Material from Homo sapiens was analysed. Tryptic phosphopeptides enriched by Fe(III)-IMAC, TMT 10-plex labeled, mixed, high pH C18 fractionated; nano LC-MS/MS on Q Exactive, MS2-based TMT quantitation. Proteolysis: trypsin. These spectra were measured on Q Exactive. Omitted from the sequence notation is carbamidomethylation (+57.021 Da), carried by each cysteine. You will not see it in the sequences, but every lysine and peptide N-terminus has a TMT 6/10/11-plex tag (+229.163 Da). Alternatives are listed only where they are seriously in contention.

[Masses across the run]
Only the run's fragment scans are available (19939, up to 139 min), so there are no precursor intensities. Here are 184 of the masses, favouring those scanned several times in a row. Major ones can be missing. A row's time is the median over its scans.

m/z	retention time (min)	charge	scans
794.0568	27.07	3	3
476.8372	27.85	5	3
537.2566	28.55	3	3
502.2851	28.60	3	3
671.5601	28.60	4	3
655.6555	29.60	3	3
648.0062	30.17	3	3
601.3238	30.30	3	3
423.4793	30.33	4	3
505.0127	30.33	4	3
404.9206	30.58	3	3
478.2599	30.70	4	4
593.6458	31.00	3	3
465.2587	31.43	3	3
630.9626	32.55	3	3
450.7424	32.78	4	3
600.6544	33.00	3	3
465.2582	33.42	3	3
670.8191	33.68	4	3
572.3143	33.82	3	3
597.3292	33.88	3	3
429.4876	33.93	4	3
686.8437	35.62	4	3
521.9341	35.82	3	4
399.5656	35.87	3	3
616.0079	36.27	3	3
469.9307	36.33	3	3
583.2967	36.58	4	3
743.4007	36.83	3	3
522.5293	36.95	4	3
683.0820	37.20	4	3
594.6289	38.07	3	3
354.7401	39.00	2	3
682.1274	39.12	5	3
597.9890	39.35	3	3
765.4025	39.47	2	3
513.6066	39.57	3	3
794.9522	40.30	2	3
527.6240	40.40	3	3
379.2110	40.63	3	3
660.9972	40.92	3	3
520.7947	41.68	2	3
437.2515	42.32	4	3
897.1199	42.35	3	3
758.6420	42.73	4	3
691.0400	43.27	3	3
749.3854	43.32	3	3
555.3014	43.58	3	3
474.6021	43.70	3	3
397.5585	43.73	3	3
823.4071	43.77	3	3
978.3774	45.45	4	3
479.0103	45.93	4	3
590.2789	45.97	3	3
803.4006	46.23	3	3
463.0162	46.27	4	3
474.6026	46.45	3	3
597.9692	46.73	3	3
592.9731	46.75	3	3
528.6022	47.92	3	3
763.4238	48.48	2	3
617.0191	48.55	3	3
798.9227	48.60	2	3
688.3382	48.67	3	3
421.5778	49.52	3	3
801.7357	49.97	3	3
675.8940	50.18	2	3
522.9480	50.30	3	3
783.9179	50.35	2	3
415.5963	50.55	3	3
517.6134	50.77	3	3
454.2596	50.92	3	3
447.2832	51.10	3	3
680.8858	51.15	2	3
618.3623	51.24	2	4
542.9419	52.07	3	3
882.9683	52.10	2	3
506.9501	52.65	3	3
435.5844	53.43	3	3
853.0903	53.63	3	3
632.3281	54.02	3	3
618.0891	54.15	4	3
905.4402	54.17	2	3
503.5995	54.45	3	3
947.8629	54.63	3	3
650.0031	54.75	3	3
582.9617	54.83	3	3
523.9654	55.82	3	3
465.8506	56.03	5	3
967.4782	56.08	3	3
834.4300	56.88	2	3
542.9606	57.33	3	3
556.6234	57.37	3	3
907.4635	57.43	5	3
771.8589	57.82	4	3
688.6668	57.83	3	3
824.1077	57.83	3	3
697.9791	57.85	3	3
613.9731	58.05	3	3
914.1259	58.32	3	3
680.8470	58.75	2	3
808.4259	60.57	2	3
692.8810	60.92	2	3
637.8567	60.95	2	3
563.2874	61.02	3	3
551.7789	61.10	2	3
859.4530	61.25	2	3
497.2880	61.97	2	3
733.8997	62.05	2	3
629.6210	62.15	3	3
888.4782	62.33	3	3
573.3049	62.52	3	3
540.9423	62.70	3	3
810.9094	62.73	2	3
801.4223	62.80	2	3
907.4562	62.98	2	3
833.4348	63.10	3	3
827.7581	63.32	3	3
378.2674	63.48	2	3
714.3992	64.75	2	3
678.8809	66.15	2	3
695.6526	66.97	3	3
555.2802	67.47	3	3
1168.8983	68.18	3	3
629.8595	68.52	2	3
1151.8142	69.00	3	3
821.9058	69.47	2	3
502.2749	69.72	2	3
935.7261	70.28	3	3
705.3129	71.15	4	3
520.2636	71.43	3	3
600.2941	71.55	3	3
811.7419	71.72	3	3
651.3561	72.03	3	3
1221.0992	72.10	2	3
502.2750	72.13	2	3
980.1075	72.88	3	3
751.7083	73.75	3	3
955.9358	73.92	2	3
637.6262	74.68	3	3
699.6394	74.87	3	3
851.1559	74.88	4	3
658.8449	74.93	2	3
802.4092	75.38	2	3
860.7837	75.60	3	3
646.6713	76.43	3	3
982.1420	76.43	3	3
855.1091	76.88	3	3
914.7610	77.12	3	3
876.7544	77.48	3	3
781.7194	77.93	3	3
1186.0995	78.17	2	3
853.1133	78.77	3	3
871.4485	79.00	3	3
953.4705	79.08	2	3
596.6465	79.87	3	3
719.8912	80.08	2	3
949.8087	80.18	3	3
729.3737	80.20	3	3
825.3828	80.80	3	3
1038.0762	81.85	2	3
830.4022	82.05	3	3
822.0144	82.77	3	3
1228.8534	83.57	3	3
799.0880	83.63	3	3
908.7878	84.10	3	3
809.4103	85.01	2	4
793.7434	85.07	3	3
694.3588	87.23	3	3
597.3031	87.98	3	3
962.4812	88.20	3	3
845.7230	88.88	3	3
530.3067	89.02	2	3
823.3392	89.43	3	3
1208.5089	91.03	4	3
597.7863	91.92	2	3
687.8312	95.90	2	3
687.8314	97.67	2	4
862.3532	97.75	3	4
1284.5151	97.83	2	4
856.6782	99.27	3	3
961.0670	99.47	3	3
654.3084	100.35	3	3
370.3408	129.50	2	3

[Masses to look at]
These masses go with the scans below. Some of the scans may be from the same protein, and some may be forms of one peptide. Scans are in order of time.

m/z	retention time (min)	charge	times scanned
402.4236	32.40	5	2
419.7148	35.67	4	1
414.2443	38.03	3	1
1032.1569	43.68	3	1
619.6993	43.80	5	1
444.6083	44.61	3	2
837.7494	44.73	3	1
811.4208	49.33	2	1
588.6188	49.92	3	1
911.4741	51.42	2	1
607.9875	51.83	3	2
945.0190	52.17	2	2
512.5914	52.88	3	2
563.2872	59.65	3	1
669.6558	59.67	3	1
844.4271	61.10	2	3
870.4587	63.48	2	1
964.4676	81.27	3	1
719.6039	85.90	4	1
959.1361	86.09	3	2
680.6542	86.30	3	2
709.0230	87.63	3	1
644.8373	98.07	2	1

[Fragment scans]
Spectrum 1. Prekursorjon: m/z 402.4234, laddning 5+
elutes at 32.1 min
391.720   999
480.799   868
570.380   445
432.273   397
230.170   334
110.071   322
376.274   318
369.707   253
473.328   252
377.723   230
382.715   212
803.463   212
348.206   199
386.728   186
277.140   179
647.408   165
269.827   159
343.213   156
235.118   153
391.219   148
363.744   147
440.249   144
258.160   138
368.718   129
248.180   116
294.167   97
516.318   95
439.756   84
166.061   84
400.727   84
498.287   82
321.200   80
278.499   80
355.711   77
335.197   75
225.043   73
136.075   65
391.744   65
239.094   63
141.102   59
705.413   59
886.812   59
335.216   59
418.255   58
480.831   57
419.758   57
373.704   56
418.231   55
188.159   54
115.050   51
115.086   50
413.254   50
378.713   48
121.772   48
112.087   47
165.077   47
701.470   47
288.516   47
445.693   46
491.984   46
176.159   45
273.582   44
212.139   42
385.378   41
Best match: ERPT[Phospho]SPAPHRPPK [50%] or ERPTS[Phospho]PAPHRPPK [45%]
Source protein: NAD-dependent protein deacylase sirtuin-6 (SIRT6, Q8N6T7)
Marked peaks, taking the likeliest candidate: 110.07 immonium H, 112.09 immonium R-NH3, 230.17 whole tag, 235.12 internal PH, 258.16 b2 2+, 288.52 y5 3+, 294.17 internal HR, 348.21 b4-H3PO4 2+, 363.74 y4 2+, 376.27 y1, 391.22 internal PHR, 391.72 b5-H3PO4 2+, 432.27 y5 2+, 440.25 b6-H3PO4 2+, 473.33 y2, 480.80 y6 2+, 498.29 b2-NH3, 516.32 y7 2+, 570.38 y3

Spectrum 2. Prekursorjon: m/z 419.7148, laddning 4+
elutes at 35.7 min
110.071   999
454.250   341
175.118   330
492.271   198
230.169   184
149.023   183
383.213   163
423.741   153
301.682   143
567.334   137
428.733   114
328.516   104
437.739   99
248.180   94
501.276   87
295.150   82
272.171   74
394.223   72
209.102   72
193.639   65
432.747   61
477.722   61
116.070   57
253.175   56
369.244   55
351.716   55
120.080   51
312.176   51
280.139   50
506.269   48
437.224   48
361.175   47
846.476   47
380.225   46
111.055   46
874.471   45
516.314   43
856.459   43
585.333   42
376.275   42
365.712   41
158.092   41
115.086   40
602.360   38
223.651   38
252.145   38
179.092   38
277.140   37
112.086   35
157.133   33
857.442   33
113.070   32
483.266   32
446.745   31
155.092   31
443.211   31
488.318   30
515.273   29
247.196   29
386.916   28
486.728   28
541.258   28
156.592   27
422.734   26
Best match: RFS[Phospho]QGSHLAAHR [99%]
Source protein: DNA-binding protein REPIN1 (REPIN1, Q9BWE0)
Marked peaks: 110.07 immonium H, 112.09 immonium R-NH3, 120.08 immonium F, 156.59 y2 2+, 158.09 y1-NH3, 175.12 y1, 193.64 b1 2+, 209.10 internal AH, 230.17 whole tag, 280.14 internal AAH, 295.15 y2-NH3, 301.68 b3-H3PO4 2+, 312.18 y2, 365.71 b4-H3PO4 2+, 383.21 y3, 394.22 b5-H3PO4 2+, 437.22 y4-NH3, 437.74 b6-H3PO4 2+, 443.21 b5 2+, 454.25 y4, 477.72 b6-H2O 2+, 486.73 b6 2+, 506.27 b7-H3PO4 2+, 516.31 b2-NH3, 567.33 y5, 602.36 b3-H3PO4, 874.47 b6-H3PO4

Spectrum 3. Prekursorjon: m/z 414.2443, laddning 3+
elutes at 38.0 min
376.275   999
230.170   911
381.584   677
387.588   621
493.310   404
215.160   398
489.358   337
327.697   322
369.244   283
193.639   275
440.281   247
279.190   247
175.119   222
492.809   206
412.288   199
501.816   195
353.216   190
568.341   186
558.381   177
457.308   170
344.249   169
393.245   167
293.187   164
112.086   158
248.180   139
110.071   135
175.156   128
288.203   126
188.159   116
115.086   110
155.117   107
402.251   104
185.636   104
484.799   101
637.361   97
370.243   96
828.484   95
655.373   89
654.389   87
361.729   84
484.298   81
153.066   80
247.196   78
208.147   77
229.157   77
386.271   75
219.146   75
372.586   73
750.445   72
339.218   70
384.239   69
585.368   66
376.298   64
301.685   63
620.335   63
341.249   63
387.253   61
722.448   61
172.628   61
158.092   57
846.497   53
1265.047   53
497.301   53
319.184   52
Best match: RAAGT[Phospho]VK [90%]
Source protein: Solute carrier family 38 member 10 (SLC38A10, Q9HBR0)
Marked peaks: 112.09 immonium R-NH3, 193.64 b1 2+, 229.16 b2 2+, 230.17 whole tag, 293.19 b4 2+, 376.28 y1, 381.58 precursor-H3PO4 3+, 384.24 b6-H3PO4 2+, 386.27 b1, 440.28 b2-NH3, 457.31 b2, 558.38 y3-H3PO4, 568.34 b4-NH3, 585.37 b4

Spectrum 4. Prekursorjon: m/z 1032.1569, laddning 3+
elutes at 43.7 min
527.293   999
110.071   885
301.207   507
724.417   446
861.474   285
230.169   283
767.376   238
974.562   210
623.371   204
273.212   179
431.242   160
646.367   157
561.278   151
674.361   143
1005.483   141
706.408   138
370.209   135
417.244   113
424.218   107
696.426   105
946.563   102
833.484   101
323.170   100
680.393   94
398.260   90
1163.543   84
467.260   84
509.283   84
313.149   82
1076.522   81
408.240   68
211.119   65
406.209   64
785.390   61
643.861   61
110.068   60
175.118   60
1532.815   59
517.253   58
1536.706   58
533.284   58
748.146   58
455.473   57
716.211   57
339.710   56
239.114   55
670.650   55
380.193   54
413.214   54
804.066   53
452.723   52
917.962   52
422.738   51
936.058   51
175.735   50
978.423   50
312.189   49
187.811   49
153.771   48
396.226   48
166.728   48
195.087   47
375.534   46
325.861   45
Best match: APPQTHLPSGASSGTGSASATHGGGS[Phospho]PPGTR [95%]
Source protein: Large proline-rich protein BAG6 (BAG6, P46379)
Marked peaks: 110.07 immonium H, 175.12 y1, 195.09 internal HG, 211.12 internal TH-CO, 230.17 whole tag, 239.11 internal TH, 273.21 a1, 301.21 b1, 313.15 internal PSGA, 323.17 internal PPQ, 398.26 b2, 413.21 y4-NH3, 424.22 internal PPQT, 431.24 b6 2+, 452.72 y10-H3PO4 2+, 509.28 y5-H2O, 527.29 y5, 561.28 internal PPQTH, 623.37 b4, 643.86 b11 2+, 674.36 internal PPQTHL, 696.43 a5, 706.41 b5-H2O, 724.42 b5, 767.38 y9-H3PO4, 833.48 a6, 861.47 b6, 946.56 a7, 974.56 b7, 1005.48 y11-H3PO4, 1076.52 y12-H3PO4, 1163.54 y13-H3PO4, 1536.71 y18-H3PO4

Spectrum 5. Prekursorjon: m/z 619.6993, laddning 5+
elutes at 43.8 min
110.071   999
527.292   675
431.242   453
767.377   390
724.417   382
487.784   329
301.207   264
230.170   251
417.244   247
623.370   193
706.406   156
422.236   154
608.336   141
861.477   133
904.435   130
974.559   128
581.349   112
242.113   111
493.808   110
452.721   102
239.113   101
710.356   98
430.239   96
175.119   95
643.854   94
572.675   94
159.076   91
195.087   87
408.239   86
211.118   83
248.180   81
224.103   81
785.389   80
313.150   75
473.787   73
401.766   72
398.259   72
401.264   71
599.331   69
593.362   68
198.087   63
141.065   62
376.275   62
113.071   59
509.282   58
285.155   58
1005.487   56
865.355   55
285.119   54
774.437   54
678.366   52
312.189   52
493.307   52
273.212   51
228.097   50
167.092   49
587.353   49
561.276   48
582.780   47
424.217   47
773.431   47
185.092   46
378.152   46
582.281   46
Same neutral mass as scan 4, in a different charge state and at about the same time. Recurring here: scan 4's b4, b5, b6, b6 2+, b7, b11 2+, y1 and y5.
Best match: APPQTHLPSGASSGTGSASATHGGGS[Phospho]PPGTR [99%]
Source protein: Large proline-rich protein BAG6 (BAG6, P46379)
Marked peaks: 110.07 immonium H, 141.07 internal AS-H2O, 159.08 internal AS, 167.09 internal HG-CO, 175.12 y1, 185.09 internal PS, 195.09 internal HG, 211.12 internal TH-CO, 224.10 internal PSG-H2O, 230.17 whole tag, 239.11 internal TH, 242.11 internal PSG, 273.21 a1, 301.21 b1, 313.15 internal PSGA, 398.26 b2, 422.24 b6-H2O 2+, 424.22 internal PPQT, 430.24 y4, 431.24 b6 2+, 452.72 y10-H3PO4 2+, 487.78 b7 2+, 509.28 y5-H2O, 527.29 y5, 561.28 internal PPQTH, 582.28 y13-H3PO4 2+, 582.78 y13-H3PO4 2+ isotope, 599.33 b10-H2O 2+, 608.34 b10 2+, 623.37 b4, 643.85 b11 2+, 678.37 b12-H2O 2+, 706.41 b5-H2O, 710.36 y8-H3PO4, 724.42 b5, 767.38 y9-H3PO4, 861.48 b6, 865.36 y9, 904.44 y10-H3PO4, 974.56 b7, 1005.49 y11-H3PO4

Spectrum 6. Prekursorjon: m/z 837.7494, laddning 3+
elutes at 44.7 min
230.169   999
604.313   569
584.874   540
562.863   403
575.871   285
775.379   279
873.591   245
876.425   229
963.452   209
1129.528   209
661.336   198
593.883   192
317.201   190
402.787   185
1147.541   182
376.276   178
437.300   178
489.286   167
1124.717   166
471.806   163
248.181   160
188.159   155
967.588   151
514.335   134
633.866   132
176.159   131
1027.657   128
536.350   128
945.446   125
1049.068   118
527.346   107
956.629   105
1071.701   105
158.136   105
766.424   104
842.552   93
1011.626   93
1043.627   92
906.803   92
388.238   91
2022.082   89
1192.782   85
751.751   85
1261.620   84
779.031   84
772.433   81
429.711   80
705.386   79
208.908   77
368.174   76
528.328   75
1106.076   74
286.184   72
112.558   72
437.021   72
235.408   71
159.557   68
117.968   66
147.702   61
Best match: SATDGNTSTT[Phospho]PPTS[Phospho]AKK [90%]
Source protein: Cullin-4B (CUL4B, Q13620)
Marked peaks: 230.17 whole tag, 317.20 b1, 376.28 y1, 388.24 b2, 402.79 y3 2+, 437.30 y4-H3PO4 2+, 489.29 b3, 536.35 y6-H3PO4 2+, 584.87 y7-H3PO4 2+, 604.31 b4, 633.87 y7 2+, 661.34 b5, 775.38 b6, 873.59 y4-H3PO4, 876.43 b7, 945.45 b8-H2O, 963.45 b8, 1071.70 y6-H3PO4, 1147.54 b10-H3PO4

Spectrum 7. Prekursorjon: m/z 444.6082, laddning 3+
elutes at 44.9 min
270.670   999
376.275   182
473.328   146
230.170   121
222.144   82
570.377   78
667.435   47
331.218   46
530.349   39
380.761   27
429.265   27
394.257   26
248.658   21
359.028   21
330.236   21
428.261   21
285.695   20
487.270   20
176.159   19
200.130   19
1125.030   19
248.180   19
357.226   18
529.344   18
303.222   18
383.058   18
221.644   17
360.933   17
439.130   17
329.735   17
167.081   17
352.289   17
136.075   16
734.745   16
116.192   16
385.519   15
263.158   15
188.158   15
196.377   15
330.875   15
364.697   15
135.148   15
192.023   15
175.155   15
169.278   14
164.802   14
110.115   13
Best match: none found

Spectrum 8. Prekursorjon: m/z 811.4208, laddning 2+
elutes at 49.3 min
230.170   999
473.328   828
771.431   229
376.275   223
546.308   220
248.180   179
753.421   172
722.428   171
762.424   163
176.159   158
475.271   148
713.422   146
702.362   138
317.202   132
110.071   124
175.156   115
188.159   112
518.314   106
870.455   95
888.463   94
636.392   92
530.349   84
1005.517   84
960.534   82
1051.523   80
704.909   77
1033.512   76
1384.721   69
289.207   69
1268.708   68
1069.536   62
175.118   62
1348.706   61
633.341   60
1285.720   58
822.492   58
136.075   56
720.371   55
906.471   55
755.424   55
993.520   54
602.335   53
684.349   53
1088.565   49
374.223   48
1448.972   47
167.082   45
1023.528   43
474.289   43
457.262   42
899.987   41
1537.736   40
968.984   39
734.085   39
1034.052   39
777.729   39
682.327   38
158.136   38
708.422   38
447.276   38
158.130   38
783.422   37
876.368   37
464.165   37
Best match: SGTASS[Phospho]VSYPK [50%] or SGTASSVS[Phospho]YPK [40%]
Source protein: Frizzled-8 (FZD8, Q9H461)
Marked peaks, taking the likeliest candidate: 136.08 immonium Y, 230.17 whole tag, 289.21 a1, 317.20 b1, 374.22 b2, 376.28 y1, 447.28 a3, 457.26 b3-H2O, 473.33 y2, 475.27 b3, 518.31 a4, 546.31 b4, 633.34 b5, 636.39 y3, 702.36 b6-H3PO4, 762.42 precursor-H3PO4 2+, 822.49 y5, 888.46 b8-H3PO4, 1051.52 b9-H3PO4

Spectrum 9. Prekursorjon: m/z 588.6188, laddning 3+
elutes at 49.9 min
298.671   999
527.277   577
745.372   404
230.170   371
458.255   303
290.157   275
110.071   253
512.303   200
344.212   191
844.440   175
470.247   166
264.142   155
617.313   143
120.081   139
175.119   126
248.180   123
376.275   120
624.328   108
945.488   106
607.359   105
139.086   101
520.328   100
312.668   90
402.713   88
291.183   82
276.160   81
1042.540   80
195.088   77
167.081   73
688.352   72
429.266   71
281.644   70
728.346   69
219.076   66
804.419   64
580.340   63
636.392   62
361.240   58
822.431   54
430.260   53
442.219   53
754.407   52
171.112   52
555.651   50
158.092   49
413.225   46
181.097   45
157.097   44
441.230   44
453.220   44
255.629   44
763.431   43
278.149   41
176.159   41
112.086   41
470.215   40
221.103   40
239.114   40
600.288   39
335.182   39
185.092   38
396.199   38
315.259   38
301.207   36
Best match: NNS[Phospho]PPTVGAFGHTR [99%]
Source protein: Ankyrin repeat and LEM domain-containing protein 2 (ANKLE2, Q86XL3)
Marked peaks: 110.07 immonium H, 112.09 immonium R-NH3, 120.08 immonium F, 157.10 internal VG, 158.09 y1-NH3, 175.12 y1, 195.09 internal GH, 221.10 internal HT-H2O, 230.17 whole tag, 239.11 internal HT, 344.21 b1, 396.20 y3-NH3, 413.23 y3, 430.26 a2, 441.23 b2-NH3, 453.22 y4-NH3, 458.26 b2, 470.25 y4, 527.28 b3-H3PO4, 600.29 y5-NH3, 617.31 y5, 624.33 b4-H3PO4, 688.35 y6, 728.35 y7-NH3, 745.37 y7, 822.43 b6-H3PO4, 844.44 y8, 945.49 y9, 1042.54 y10

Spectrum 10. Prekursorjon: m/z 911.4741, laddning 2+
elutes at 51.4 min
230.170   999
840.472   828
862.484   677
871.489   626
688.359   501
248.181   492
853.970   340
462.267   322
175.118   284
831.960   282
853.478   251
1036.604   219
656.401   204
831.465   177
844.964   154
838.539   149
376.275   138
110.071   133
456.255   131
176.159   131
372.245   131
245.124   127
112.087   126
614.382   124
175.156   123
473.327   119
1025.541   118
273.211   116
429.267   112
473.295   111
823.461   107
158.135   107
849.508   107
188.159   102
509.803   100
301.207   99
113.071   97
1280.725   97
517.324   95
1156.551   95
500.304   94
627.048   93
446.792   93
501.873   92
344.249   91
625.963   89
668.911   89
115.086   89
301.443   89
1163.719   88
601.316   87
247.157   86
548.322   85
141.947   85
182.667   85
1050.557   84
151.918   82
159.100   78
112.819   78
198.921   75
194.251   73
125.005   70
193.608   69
Best match: AAGARPLTS[Phospho]PESLSR [95%]
Source protein: Large proline-rich protein BAG6 (BAG6, P46379)
Marked peaks: 112.09 immonium R-NH3, 175.12 y1, 230.17 whole tag, 245.12 y2-NH3, 273.21 a1, 301.21 b1, 344.25 a2, 372.25 b2, 429.27 b3, 462.27 y4, 500.30 b4, 656.40 b5, 688.36 y6, 849.51 b7-NH3, 862.48 precursor-H3PO4 2+, 1036.60 b9-H3PO4

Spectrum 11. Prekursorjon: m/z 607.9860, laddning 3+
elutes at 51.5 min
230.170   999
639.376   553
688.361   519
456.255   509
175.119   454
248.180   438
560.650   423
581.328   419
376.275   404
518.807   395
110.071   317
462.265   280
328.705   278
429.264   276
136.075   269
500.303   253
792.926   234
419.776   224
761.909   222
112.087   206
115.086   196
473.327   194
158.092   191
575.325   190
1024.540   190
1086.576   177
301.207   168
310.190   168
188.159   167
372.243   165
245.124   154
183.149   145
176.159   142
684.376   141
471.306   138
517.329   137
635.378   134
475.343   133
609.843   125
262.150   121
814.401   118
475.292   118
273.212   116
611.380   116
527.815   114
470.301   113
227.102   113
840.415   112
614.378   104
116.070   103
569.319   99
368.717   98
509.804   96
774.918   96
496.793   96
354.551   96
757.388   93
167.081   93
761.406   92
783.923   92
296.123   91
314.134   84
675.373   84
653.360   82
The same neutral mass as scan 10, at another charge and at about the same time. The peaks in common include scan 10's b1, b2, b3, b4, y1, y4 and y6.
Best match: AAGARPLTS[Phospho]PESLSR [75%] or AAGARPLT[Phospho]SPESLSR [25%]
Source protein: Large proline-rich protein BAG6 (BAG6, P46379)
Marked peaks, taking the likeliest candidate: 112.09 immonium R-NH3, 158.09 y1-NH3, 175.12 y1, 230.17 whole tag, 245.12 y2-NH3, 262.15 y2, 273.21 a1, 296.12 internal PES-H2O, 301.21 b1, 314.13 internal PES, 328.71 b5 2+, 368.72 b6-NH3 2+, 372.24 b2, 429.26 b3, 462.27 y4, 475.29 b8-H2O 2+, 500.30 b4, 518.81 b9-H3PO4 2+, 575.33 precursor-H3PO4 3+, 639.38 b5-NH3, 675.37 b12-H3PO4 2+, 688.36 y6, 757.39 y7-H3PO4

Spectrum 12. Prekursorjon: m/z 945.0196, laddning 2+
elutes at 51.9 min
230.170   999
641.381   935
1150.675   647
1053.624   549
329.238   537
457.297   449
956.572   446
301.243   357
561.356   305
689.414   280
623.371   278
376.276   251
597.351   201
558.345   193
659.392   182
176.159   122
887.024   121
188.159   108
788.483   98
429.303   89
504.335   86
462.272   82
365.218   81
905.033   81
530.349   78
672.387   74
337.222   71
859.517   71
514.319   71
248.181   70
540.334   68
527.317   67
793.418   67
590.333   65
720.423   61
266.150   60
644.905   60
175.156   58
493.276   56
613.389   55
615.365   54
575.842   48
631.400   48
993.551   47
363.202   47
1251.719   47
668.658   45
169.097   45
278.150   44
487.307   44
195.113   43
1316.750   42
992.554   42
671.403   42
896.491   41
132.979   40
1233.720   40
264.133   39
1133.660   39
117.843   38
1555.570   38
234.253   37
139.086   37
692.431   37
Best match: VQTT[Phospho]PPPAVQGQK [98%]
Source protein: AP2-associated protein kinase 1 (AAK1, Q2M2I8)
Marked peaks: 169.10 internal PA, 195.11 internal PP, 230.17 whole tag, 266.15 internal PPA, 301.24 a1, 329.24 b1, 363.20 internal PPPA, 365.22 internal PPAV, 376.28 y1, 429.30 a2, 457.30 b2, 462.27 internal PPPAV, 487.31 y2-NH3, 493.28 internal PPAVQ, 504.34 y2, 527.32 y8 2+, 530.35 a3, 540.33 b3-H2O, 558.35 b3, 561.36 y3, 575.84 y9 2+, 590.33 internal PPPAVQ, 641.38 b4-H3PO4, 671.40 y4-H2O, 672.39 y4-NH3, 689.41 y4, 788.48 y5, 859.52 y6, 956.57 y7, 1053.62 y8, 1133.66 y9-NH3, 1150.68 y9, 1233.72 y10-H3PO4

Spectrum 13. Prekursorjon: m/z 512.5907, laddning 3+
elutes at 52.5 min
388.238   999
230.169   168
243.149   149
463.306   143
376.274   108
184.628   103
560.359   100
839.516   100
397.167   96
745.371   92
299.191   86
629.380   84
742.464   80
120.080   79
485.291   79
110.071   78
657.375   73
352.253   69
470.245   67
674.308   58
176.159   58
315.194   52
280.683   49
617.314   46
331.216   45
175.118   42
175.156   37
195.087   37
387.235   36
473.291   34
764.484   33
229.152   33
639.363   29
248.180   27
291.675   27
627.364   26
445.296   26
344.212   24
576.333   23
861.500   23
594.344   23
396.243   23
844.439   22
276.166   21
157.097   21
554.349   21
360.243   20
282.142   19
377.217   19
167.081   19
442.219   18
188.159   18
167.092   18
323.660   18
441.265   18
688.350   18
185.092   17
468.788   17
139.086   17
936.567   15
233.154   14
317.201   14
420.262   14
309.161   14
Compared with scan 9, the neutral mass is about 228.08 Da lighter. The peaks in common include that scan's y1, y4, y5, y6, y7 and y8.
Best match: S[Phospho]PPTVGAFGHTR [98%]
Source protein: Ankyrin repeat and LEM domain-containing protein 2 (ANKLE2, Q86XL3)
Marked peaks: 110.07 immonium H, 120.08 immonium F, 175.12 y1, 230.17 whole tag, 276.17 y2, 309.16 y5 2+, 396.24 b2-H3PO4, 397.17 b1, 470.25 y4, 594.34 b4-H3PO4, 617.31 y5, 674.31 b4-H2O, 688.35 y6, 745.37 y7, 844.44 y8

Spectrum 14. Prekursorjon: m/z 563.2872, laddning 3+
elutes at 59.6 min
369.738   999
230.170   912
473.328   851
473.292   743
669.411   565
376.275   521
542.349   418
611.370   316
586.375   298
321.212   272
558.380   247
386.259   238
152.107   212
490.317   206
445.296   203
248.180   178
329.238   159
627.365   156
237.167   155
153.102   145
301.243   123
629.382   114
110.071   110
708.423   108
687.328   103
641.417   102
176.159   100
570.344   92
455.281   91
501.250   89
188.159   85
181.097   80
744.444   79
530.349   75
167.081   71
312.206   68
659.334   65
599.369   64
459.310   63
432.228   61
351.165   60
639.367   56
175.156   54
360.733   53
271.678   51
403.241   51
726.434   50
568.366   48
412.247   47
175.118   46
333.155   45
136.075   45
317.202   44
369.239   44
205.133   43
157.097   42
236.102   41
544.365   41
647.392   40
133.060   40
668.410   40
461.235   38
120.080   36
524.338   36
Best match: VGSLT[Phospho]PPSS[Phospho]PK [98%]
Source protein: AP2-associated protein kinase 1 (AAK1, Q2M2I8)
Marked peaks: 230.17 whole tag, 237.17 y2 2+, 271.68 y3-H3PO4 2+, 301.24 a1, 329.24 b1, 376.28 y1, 386.26 b2, 412.25 y6-H3PO4 2+, 445.30 a3, 455.28 b3-H2O, 461.24 y6 2+, 473.29 b3, 473.33 y2, 542.35 y3-H3PO4, 558.38 a4, 568.37 b4-H2O, 586.38 b4, 629.38 y4-H3PO4, 669.41 b5-H3PO4, 726.43 y5-H3PO4

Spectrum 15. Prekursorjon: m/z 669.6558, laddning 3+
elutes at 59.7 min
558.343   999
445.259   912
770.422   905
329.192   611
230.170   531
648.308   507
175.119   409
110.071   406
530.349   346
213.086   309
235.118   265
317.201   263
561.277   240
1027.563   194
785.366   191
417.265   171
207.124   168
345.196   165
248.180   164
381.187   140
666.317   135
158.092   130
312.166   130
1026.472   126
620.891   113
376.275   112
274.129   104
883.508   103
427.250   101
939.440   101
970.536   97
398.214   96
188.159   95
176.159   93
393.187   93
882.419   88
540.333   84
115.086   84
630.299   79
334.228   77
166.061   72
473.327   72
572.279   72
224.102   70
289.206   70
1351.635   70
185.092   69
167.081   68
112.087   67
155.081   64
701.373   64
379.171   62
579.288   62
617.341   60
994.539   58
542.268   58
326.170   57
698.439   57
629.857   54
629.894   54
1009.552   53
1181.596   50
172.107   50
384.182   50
Best match: SQLPDLSGPHSYS[Phospho]PGR [95%]
Source protein: Ankyrin repeat and LEM domain-containing protein 2 (ANKLE2, Q86XL3)
Marked peaks: 110.07 immonium H, 112.09 immonium R-NH3, 155.08 internal GP, 158.09 y1-NH3, 175.12 y1, 185.09 internal PD-CO, 207.12 internal PH-CO, 213.09 internal PD, 230.17 whole tag, 235.12 internal PH, 289.21 a1, 312.17 y3-NH3, 317.20 b1, 326.17 internal LPD, 329.19 y3, 379.17 internal SGPH, 393.19 y7-H3PO4 2+, 398.21 y4-H3PO4, 417.27 a2, 427.25 b2-H2O, 445.26 b2, 530.35 a3, 540.33 b3-H2O, 558.34 b3, 561.28 y5-H3PO4, 648.31 y6-H3PO4, 770.42 b5, 785.37 y7-H3PO4, 882.42 y8-H3PO4, 883.51 b6, 939.44 y9-H3PO4, 970.54 b7, 1009.55 b8-H2O, 1026.47 y10-H3PO4, 1027.56 b8, 1351.64 y13-H3PO4

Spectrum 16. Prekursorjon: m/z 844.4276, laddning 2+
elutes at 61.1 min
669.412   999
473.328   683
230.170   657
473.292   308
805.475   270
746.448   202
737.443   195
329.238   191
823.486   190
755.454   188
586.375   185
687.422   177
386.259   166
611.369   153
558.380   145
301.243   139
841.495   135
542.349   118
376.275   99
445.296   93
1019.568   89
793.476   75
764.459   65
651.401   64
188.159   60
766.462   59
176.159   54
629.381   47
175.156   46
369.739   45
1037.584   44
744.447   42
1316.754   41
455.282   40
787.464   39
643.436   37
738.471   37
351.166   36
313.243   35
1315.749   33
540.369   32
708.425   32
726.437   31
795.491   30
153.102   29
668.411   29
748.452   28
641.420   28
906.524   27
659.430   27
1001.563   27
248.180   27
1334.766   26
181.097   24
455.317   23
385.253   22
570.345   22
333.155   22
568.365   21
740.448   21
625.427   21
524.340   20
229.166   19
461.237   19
Same neutral mass as scan 14, in a different charge state. The peaks in common include that scan's b1, b2, b3, b4, y1, y2 and y6 2+.
Best match: VGSLT[Phospho]PPSS[Phospho]PK [95%]
Source protein: AP2-associated protein kinase 1 (AAK1, Q2M2I8)
Marked peaks: 230.17 whole tag, 301.24 a1, 329.24 b1, 376.28 y1, 386.26 b2, 445.30 a3, 455.28 b3-H2O, 455.32 y2-H2O, 461.24 y6 2+, 473.29 b3, 473.33 y2, 542.35 y3-H3PO4, 558.38 a4, 568.37 b4-H2O, 586.38 b4, 629.38 y4-H3PO4, 669.41 b5-H3PO4, 726.44 y5-H3PO4, 766.46 b6-H3PO4, 823.49 y6-H3PO4

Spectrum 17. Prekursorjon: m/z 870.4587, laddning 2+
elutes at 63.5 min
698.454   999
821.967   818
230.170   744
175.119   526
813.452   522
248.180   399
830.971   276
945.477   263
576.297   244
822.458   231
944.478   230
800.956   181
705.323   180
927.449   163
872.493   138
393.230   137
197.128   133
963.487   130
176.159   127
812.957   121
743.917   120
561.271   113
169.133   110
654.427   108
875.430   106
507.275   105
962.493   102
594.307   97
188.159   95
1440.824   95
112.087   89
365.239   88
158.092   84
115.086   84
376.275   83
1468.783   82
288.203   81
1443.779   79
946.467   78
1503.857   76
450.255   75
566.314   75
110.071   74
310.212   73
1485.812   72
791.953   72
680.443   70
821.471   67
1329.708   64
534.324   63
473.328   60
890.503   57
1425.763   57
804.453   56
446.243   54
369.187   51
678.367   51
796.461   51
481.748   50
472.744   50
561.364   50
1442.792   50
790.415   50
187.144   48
Best match: YGGS[Phospho]PRDPVLTLR [95%] or YGGSPRDPVLT[Phospho]LR [5%]
Source protein: Ankyrin repeat and LEM domain-containing protein 2 (ANKLE2, Q86XL3)
Marked peaks, taking the likeliest candidate: 112.09 immonium R-NH3, 158.09 y1-NH3, 175.12 y1, 230.17 whole tag, 288.20 y2, 310.21 internal PVL, 365.24 a1, 369.19 internal PRD, 393.23 b1, 450.26 b2, 472.74 b7-H3PO4 2+, 507.28 b3, 576.30 b4-H3PO4, 680.44 y6-H2O, 698.45 y6, 796.46 y7-NH3, 821.47 precursor-H3PO4 2+, 944.48 b7-H3PO4, 945.48 b7-H3PO4 isotope

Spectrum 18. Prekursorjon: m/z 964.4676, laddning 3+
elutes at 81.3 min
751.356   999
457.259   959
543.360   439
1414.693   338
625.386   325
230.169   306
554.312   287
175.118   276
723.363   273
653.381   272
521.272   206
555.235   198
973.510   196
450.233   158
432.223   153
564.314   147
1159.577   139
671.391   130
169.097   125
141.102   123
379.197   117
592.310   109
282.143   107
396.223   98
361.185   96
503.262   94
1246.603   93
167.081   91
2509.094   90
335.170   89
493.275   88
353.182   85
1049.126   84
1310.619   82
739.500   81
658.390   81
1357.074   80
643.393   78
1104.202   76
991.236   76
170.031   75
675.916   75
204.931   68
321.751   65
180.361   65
Best match: SGT[Phospho]PVPPPSAAAAPASGEM[Oxidation]TMDALLAR [70%] or S[Phospho]GTPVPPPSAAAAPASGEM[Oxidation]TMDALLAR [10%] or S[Phospho]GTPVPPPSAAAAPASGEMTM[Oxidation]DALLAR [5%]
Source protein: Ankyrin repeat and LEM domain-containing protein 2 (ANKLE2, Q86XL3)
Marked peaks, taking the likeliest candidate: 141.10 internal AP-CO, 169.10 internal AP, 175.12 y1, 230.17 whole tag, 282.14 internal PPS, 353.18 internal PPSA, 379.20 internal PPPS, 450.23 internal PPPSA, 457.26 b3-H3PO4, 521.27 internal PPPSAA, 543.36 y5, 554.31 b4-H3PO4, 555.24 b3, 653.38 b5-H3PO4, 658.39 y6, 723.36 a5, 751.36 b5, 973.51 y9-CH4SO, 1159.58 y11-CH4SO, 1246.60 y12-CH4SO, 1414.69 y14-CH4SO

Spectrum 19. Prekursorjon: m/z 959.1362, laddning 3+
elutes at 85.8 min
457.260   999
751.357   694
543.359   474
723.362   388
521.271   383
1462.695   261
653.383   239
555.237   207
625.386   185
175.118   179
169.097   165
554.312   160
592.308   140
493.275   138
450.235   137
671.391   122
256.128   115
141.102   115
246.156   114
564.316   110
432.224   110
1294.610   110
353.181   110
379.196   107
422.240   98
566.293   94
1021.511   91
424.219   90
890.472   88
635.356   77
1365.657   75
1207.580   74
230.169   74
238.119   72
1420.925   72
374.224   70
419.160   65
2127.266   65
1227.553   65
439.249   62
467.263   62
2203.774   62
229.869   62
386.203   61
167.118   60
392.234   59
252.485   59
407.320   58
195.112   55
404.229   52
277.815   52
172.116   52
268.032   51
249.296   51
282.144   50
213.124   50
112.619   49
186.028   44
Best match: SGT[Phospho]PVPPPSAAAAPASGEMTMDALLAR [95%]
Source protein: Ankyrin repeat and LEM domain-containing protein 2 (ANKLE2, Q86XL3)
Marked peaks: 141.10 internal AP-CO, 167.12 internal PP-CO, 169.10 internal AP, 175.12 y1, 195.11 internal PP, 230.17 whole tag, 238.12 internal PSA-H2O, 246.16 y2, 256.13 internal PSA, 282.14 internal PPS, 353.18 internal PPSA, 374.22 b2, 379.20 internal PPPS, 419.16 internal GEMT, 424.22 internal PPSAA, 450.24 internal PPPSA, 457.26 b3-H3PO4, 521.27 internal PPPSAA, 543.36 y5, 554.31 b4-H3PO4, 555.24 b3, 653.38 b5-H3PO4, 723.36 a5, 751.36 b5, 890.47 y8, 1021.51 y9, 1207.58 y11, 1294.61 y12, 1365.66 y13, 1462.70 y14

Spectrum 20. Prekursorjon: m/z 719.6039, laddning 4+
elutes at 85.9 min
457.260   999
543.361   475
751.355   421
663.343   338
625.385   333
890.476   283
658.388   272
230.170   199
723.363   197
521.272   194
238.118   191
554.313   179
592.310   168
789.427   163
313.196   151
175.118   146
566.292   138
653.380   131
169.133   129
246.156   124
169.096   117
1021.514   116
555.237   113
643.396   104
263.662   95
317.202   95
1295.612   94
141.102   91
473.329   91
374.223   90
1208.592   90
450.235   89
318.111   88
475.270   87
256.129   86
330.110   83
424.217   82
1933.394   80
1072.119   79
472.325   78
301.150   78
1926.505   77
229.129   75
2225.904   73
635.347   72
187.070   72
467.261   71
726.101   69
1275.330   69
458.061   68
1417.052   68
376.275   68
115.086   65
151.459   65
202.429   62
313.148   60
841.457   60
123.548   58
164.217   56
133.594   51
The same neutral mass as scan 19, in a different charge state and at about the same time. Shared peaks include that scan's b2, b3, b5, y1, y2, y5, y8 and y9.
Best match: SGT[Phospho]PVPPPSAAAAPASGEMTMDALLAR [99%]
Source protein: Ankyrin repeat and LEM domain-containing protein 2 (ANKLE2, Q86XL3)
Marked peaks: 141.10 internal AP-CO, 169.10 internal AP, 175.12 y1, 187.07 internal GE, 229.13 y2-NH3, 230.17 whole tag, 238.12 internal PSA-H2O, 246.16 y2, 256.13 internal PSA, 301.15 internal SAAA, 313.15 internal PASG, 317.20 b1, 318.11 internal GEM, 374.22 b2, 424.22 internal PPSAA, 450.24 internal PPPSA, 457.26 b3-H3PO4, 472.33 y4, 521.27 internal PPPSAA, 543.36 y5, 554.31 b4-H3PO4, 555.24 b3, 653.38 b5-H3PO4, 658.39 y6, 723.36 a5, 751.36 b5, 789.43 y7, 890.48 y8, 1021.51 y9

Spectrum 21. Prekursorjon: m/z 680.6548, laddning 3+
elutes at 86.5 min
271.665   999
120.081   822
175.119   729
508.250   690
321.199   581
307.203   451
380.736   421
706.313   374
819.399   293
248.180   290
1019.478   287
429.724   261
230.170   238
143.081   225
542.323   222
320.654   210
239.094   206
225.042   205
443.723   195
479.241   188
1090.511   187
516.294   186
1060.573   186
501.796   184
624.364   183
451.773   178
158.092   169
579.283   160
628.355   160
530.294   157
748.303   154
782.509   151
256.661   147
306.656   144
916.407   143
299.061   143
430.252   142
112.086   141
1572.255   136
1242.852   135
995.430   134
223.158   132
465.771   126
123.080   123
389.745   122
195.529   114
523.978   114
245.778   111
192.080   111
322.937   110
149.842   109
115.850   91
Best match: RSS[Phospho]VFAAEIM[Oxidation]DAFDR [85%] or RS[Phospho]SVFAAEIM[Oxidation]DAFDR [10%]
Source protein: Bcl-2-related ovarian killer protein (BOK, Q9UMX3)
Marked peaks, taking the likeliest candidate: 112.09 immonium R-NH3, 120.08 immonium F, 143.08 internal AA, 158.09 y1-NH3, 175.12 y1, 230.17 whole tag, 271.67 b3-H3PO4 2+, 320.65 b3 2+, 321.20 b4-H3PO4 2+, 430.25 b6-H3PO4 2+, 443.72 b5 2+, 465.77 b7-H3PO4 2+, 479.24 b6 2+, 508.25 y4, 530.29 b8-H3PO4 2+, 542.32 b3-H3PO4, 579.28 b8 2+, 706.31 y6-CH4SO, 819.40 y7-CH4SO, 1019.48 y9-CH4SO, 1090.51 y10-CH4SO

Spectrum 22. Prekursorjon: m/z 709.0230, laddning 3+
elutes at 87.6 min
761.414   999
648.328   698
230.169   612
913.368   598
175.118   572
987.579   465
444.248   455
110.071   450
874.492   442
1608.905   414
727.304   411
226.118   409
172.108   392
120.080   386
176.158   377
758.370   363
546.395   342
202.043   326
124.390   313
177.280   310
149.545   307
Best match: T[Phospho]MQGEGPQLLLSEAVSR [99%]
Source protein: Large proline-rich protein BAG6 (BAG6, P46379)
Marked peaks: 172.11 y3-H2O 2+, 175.12 y1, 226.12 internal PQ, 230.17 whole tag, 444.25 b2-H3PO4, 648.33 y6, 727.30 b4, 758.37 b5-H3PO4, 761.41 y7, 874.49 y8, 913.37 b6, 987.58 y9

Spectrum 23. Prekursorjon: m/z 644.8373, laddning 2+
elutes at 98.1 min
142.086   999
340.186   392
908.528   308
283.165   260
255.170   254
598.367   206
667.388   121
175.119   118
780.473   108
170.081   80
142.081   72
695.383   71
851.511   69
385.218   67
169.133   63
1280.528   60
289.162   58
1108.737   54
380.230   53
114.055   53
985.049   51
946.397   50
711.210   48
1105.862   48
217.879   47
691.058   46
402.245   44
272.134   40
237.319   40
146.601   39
Best match: no peptide assigned

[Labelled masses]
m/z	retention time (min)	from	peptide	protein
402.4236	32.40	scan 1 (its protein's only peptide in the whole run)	ERPT[Phospho]SPAPHRPPK (site uncertain)	SIRT6 (rests on one peptide)
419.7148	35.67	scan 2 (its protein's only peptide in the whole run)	RFS[Phospho]QGSHLAAHR	REPIN1 (rests on one peptide)
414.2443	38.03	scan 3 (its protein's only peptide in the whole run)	RAAGT[Phospho]VK	SLC38A10 (rests on one peptide)
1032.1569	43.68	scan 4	APPQTHLPSGASSGTGSASATHGGGS[Phospho]PPGTR	BAG6
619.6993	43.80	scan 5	APPQTHLPSGASSGTGSASATHGGGS[Phospho]PPGTR	BAG6
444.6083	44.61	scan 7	no label	-
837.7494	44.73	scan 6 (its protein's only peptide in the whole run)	SATDGNTSTT[Phospho]PPTS[Phospho]AKK	CUL4B (rests on one peptide)
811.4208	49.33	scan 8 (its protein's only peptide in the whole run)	SGTASS[Phospho]VSYPK (site uncertain)	FZD8 (rests on one peptide)
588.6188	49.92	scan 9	NNS[Phospho]PPTVGAFGHTR	ANKLE2
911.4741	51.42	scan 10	AAGARPLTS[Phospho]PESLSR	BAG6
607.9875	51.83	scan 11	AAGARPLTS[Phospho]PESLSR (site uncertain)	BAG6
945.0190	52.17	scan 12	VQTT[Phospho]PPPAVQGQK	AAK1
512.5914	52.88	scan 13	S[Phospho]PPTVGAFGHTR	ANKLE2
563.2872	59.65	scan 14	VGSLT[Phospho]PPSS[Phospho]PK	AAK1
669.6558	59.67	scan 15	SQLPDLSGPHSYS[Phospho]PGR	ANKLE2
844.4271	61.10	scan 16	VGSLT[Phospho]PPSS[Phospho]PK	AAK1
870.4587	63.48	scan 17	YGGS[Phospho]PRDPVLTLR (site uncertain)	ANKLE2
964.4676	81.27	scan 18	SGT[Phospho]PVPPPSAAAAPASGEM[Oxidation]TMDALLAR (site uncertain)	ANKLE2
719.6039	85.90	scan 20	SGT[Phospho]PVPPPSAAAAPASGEMTMDALLAR	ANKLE2
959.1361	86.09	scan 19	SGT[Phospho]PVPPPSAAAAPASGEMTMDALLAR	ANKLE2
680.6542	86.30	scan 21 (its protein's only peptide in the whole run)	RSS[Phospho]VFAAEIM[Oxidation]DAFDR (site uncertain)	BOK (rests on one peptide)
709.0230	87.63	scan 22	T[Phospho]MQGEGPQLLLSEAVSR	BAG6
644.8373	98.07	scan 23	no label	-

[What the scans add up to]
- Scans 4, 5, 10, 11 and 22: 3 peptides of Large proline-rich protein BAG6 (BAG6, P46379). These scans cover residues 88-118, 1053-1069 and 1073-1087 of its 1132 residues.
- Scans 9, 13, 15, 17, 18, 19 and 20: 5 peptides of Ankyrin repeat and LEM domain-containing protein 2 (ANKLE2, Q86XL3). These scans cover residues 45-71, 509-521, 660-673 and 884-899 of its 938 residues.
- Scans 12, 14 and 16: 2 peptides of AP2-associated protein kinase 1 (AAK1, Q2M2I8). These scans cover residues 603-626 of its 961 residues.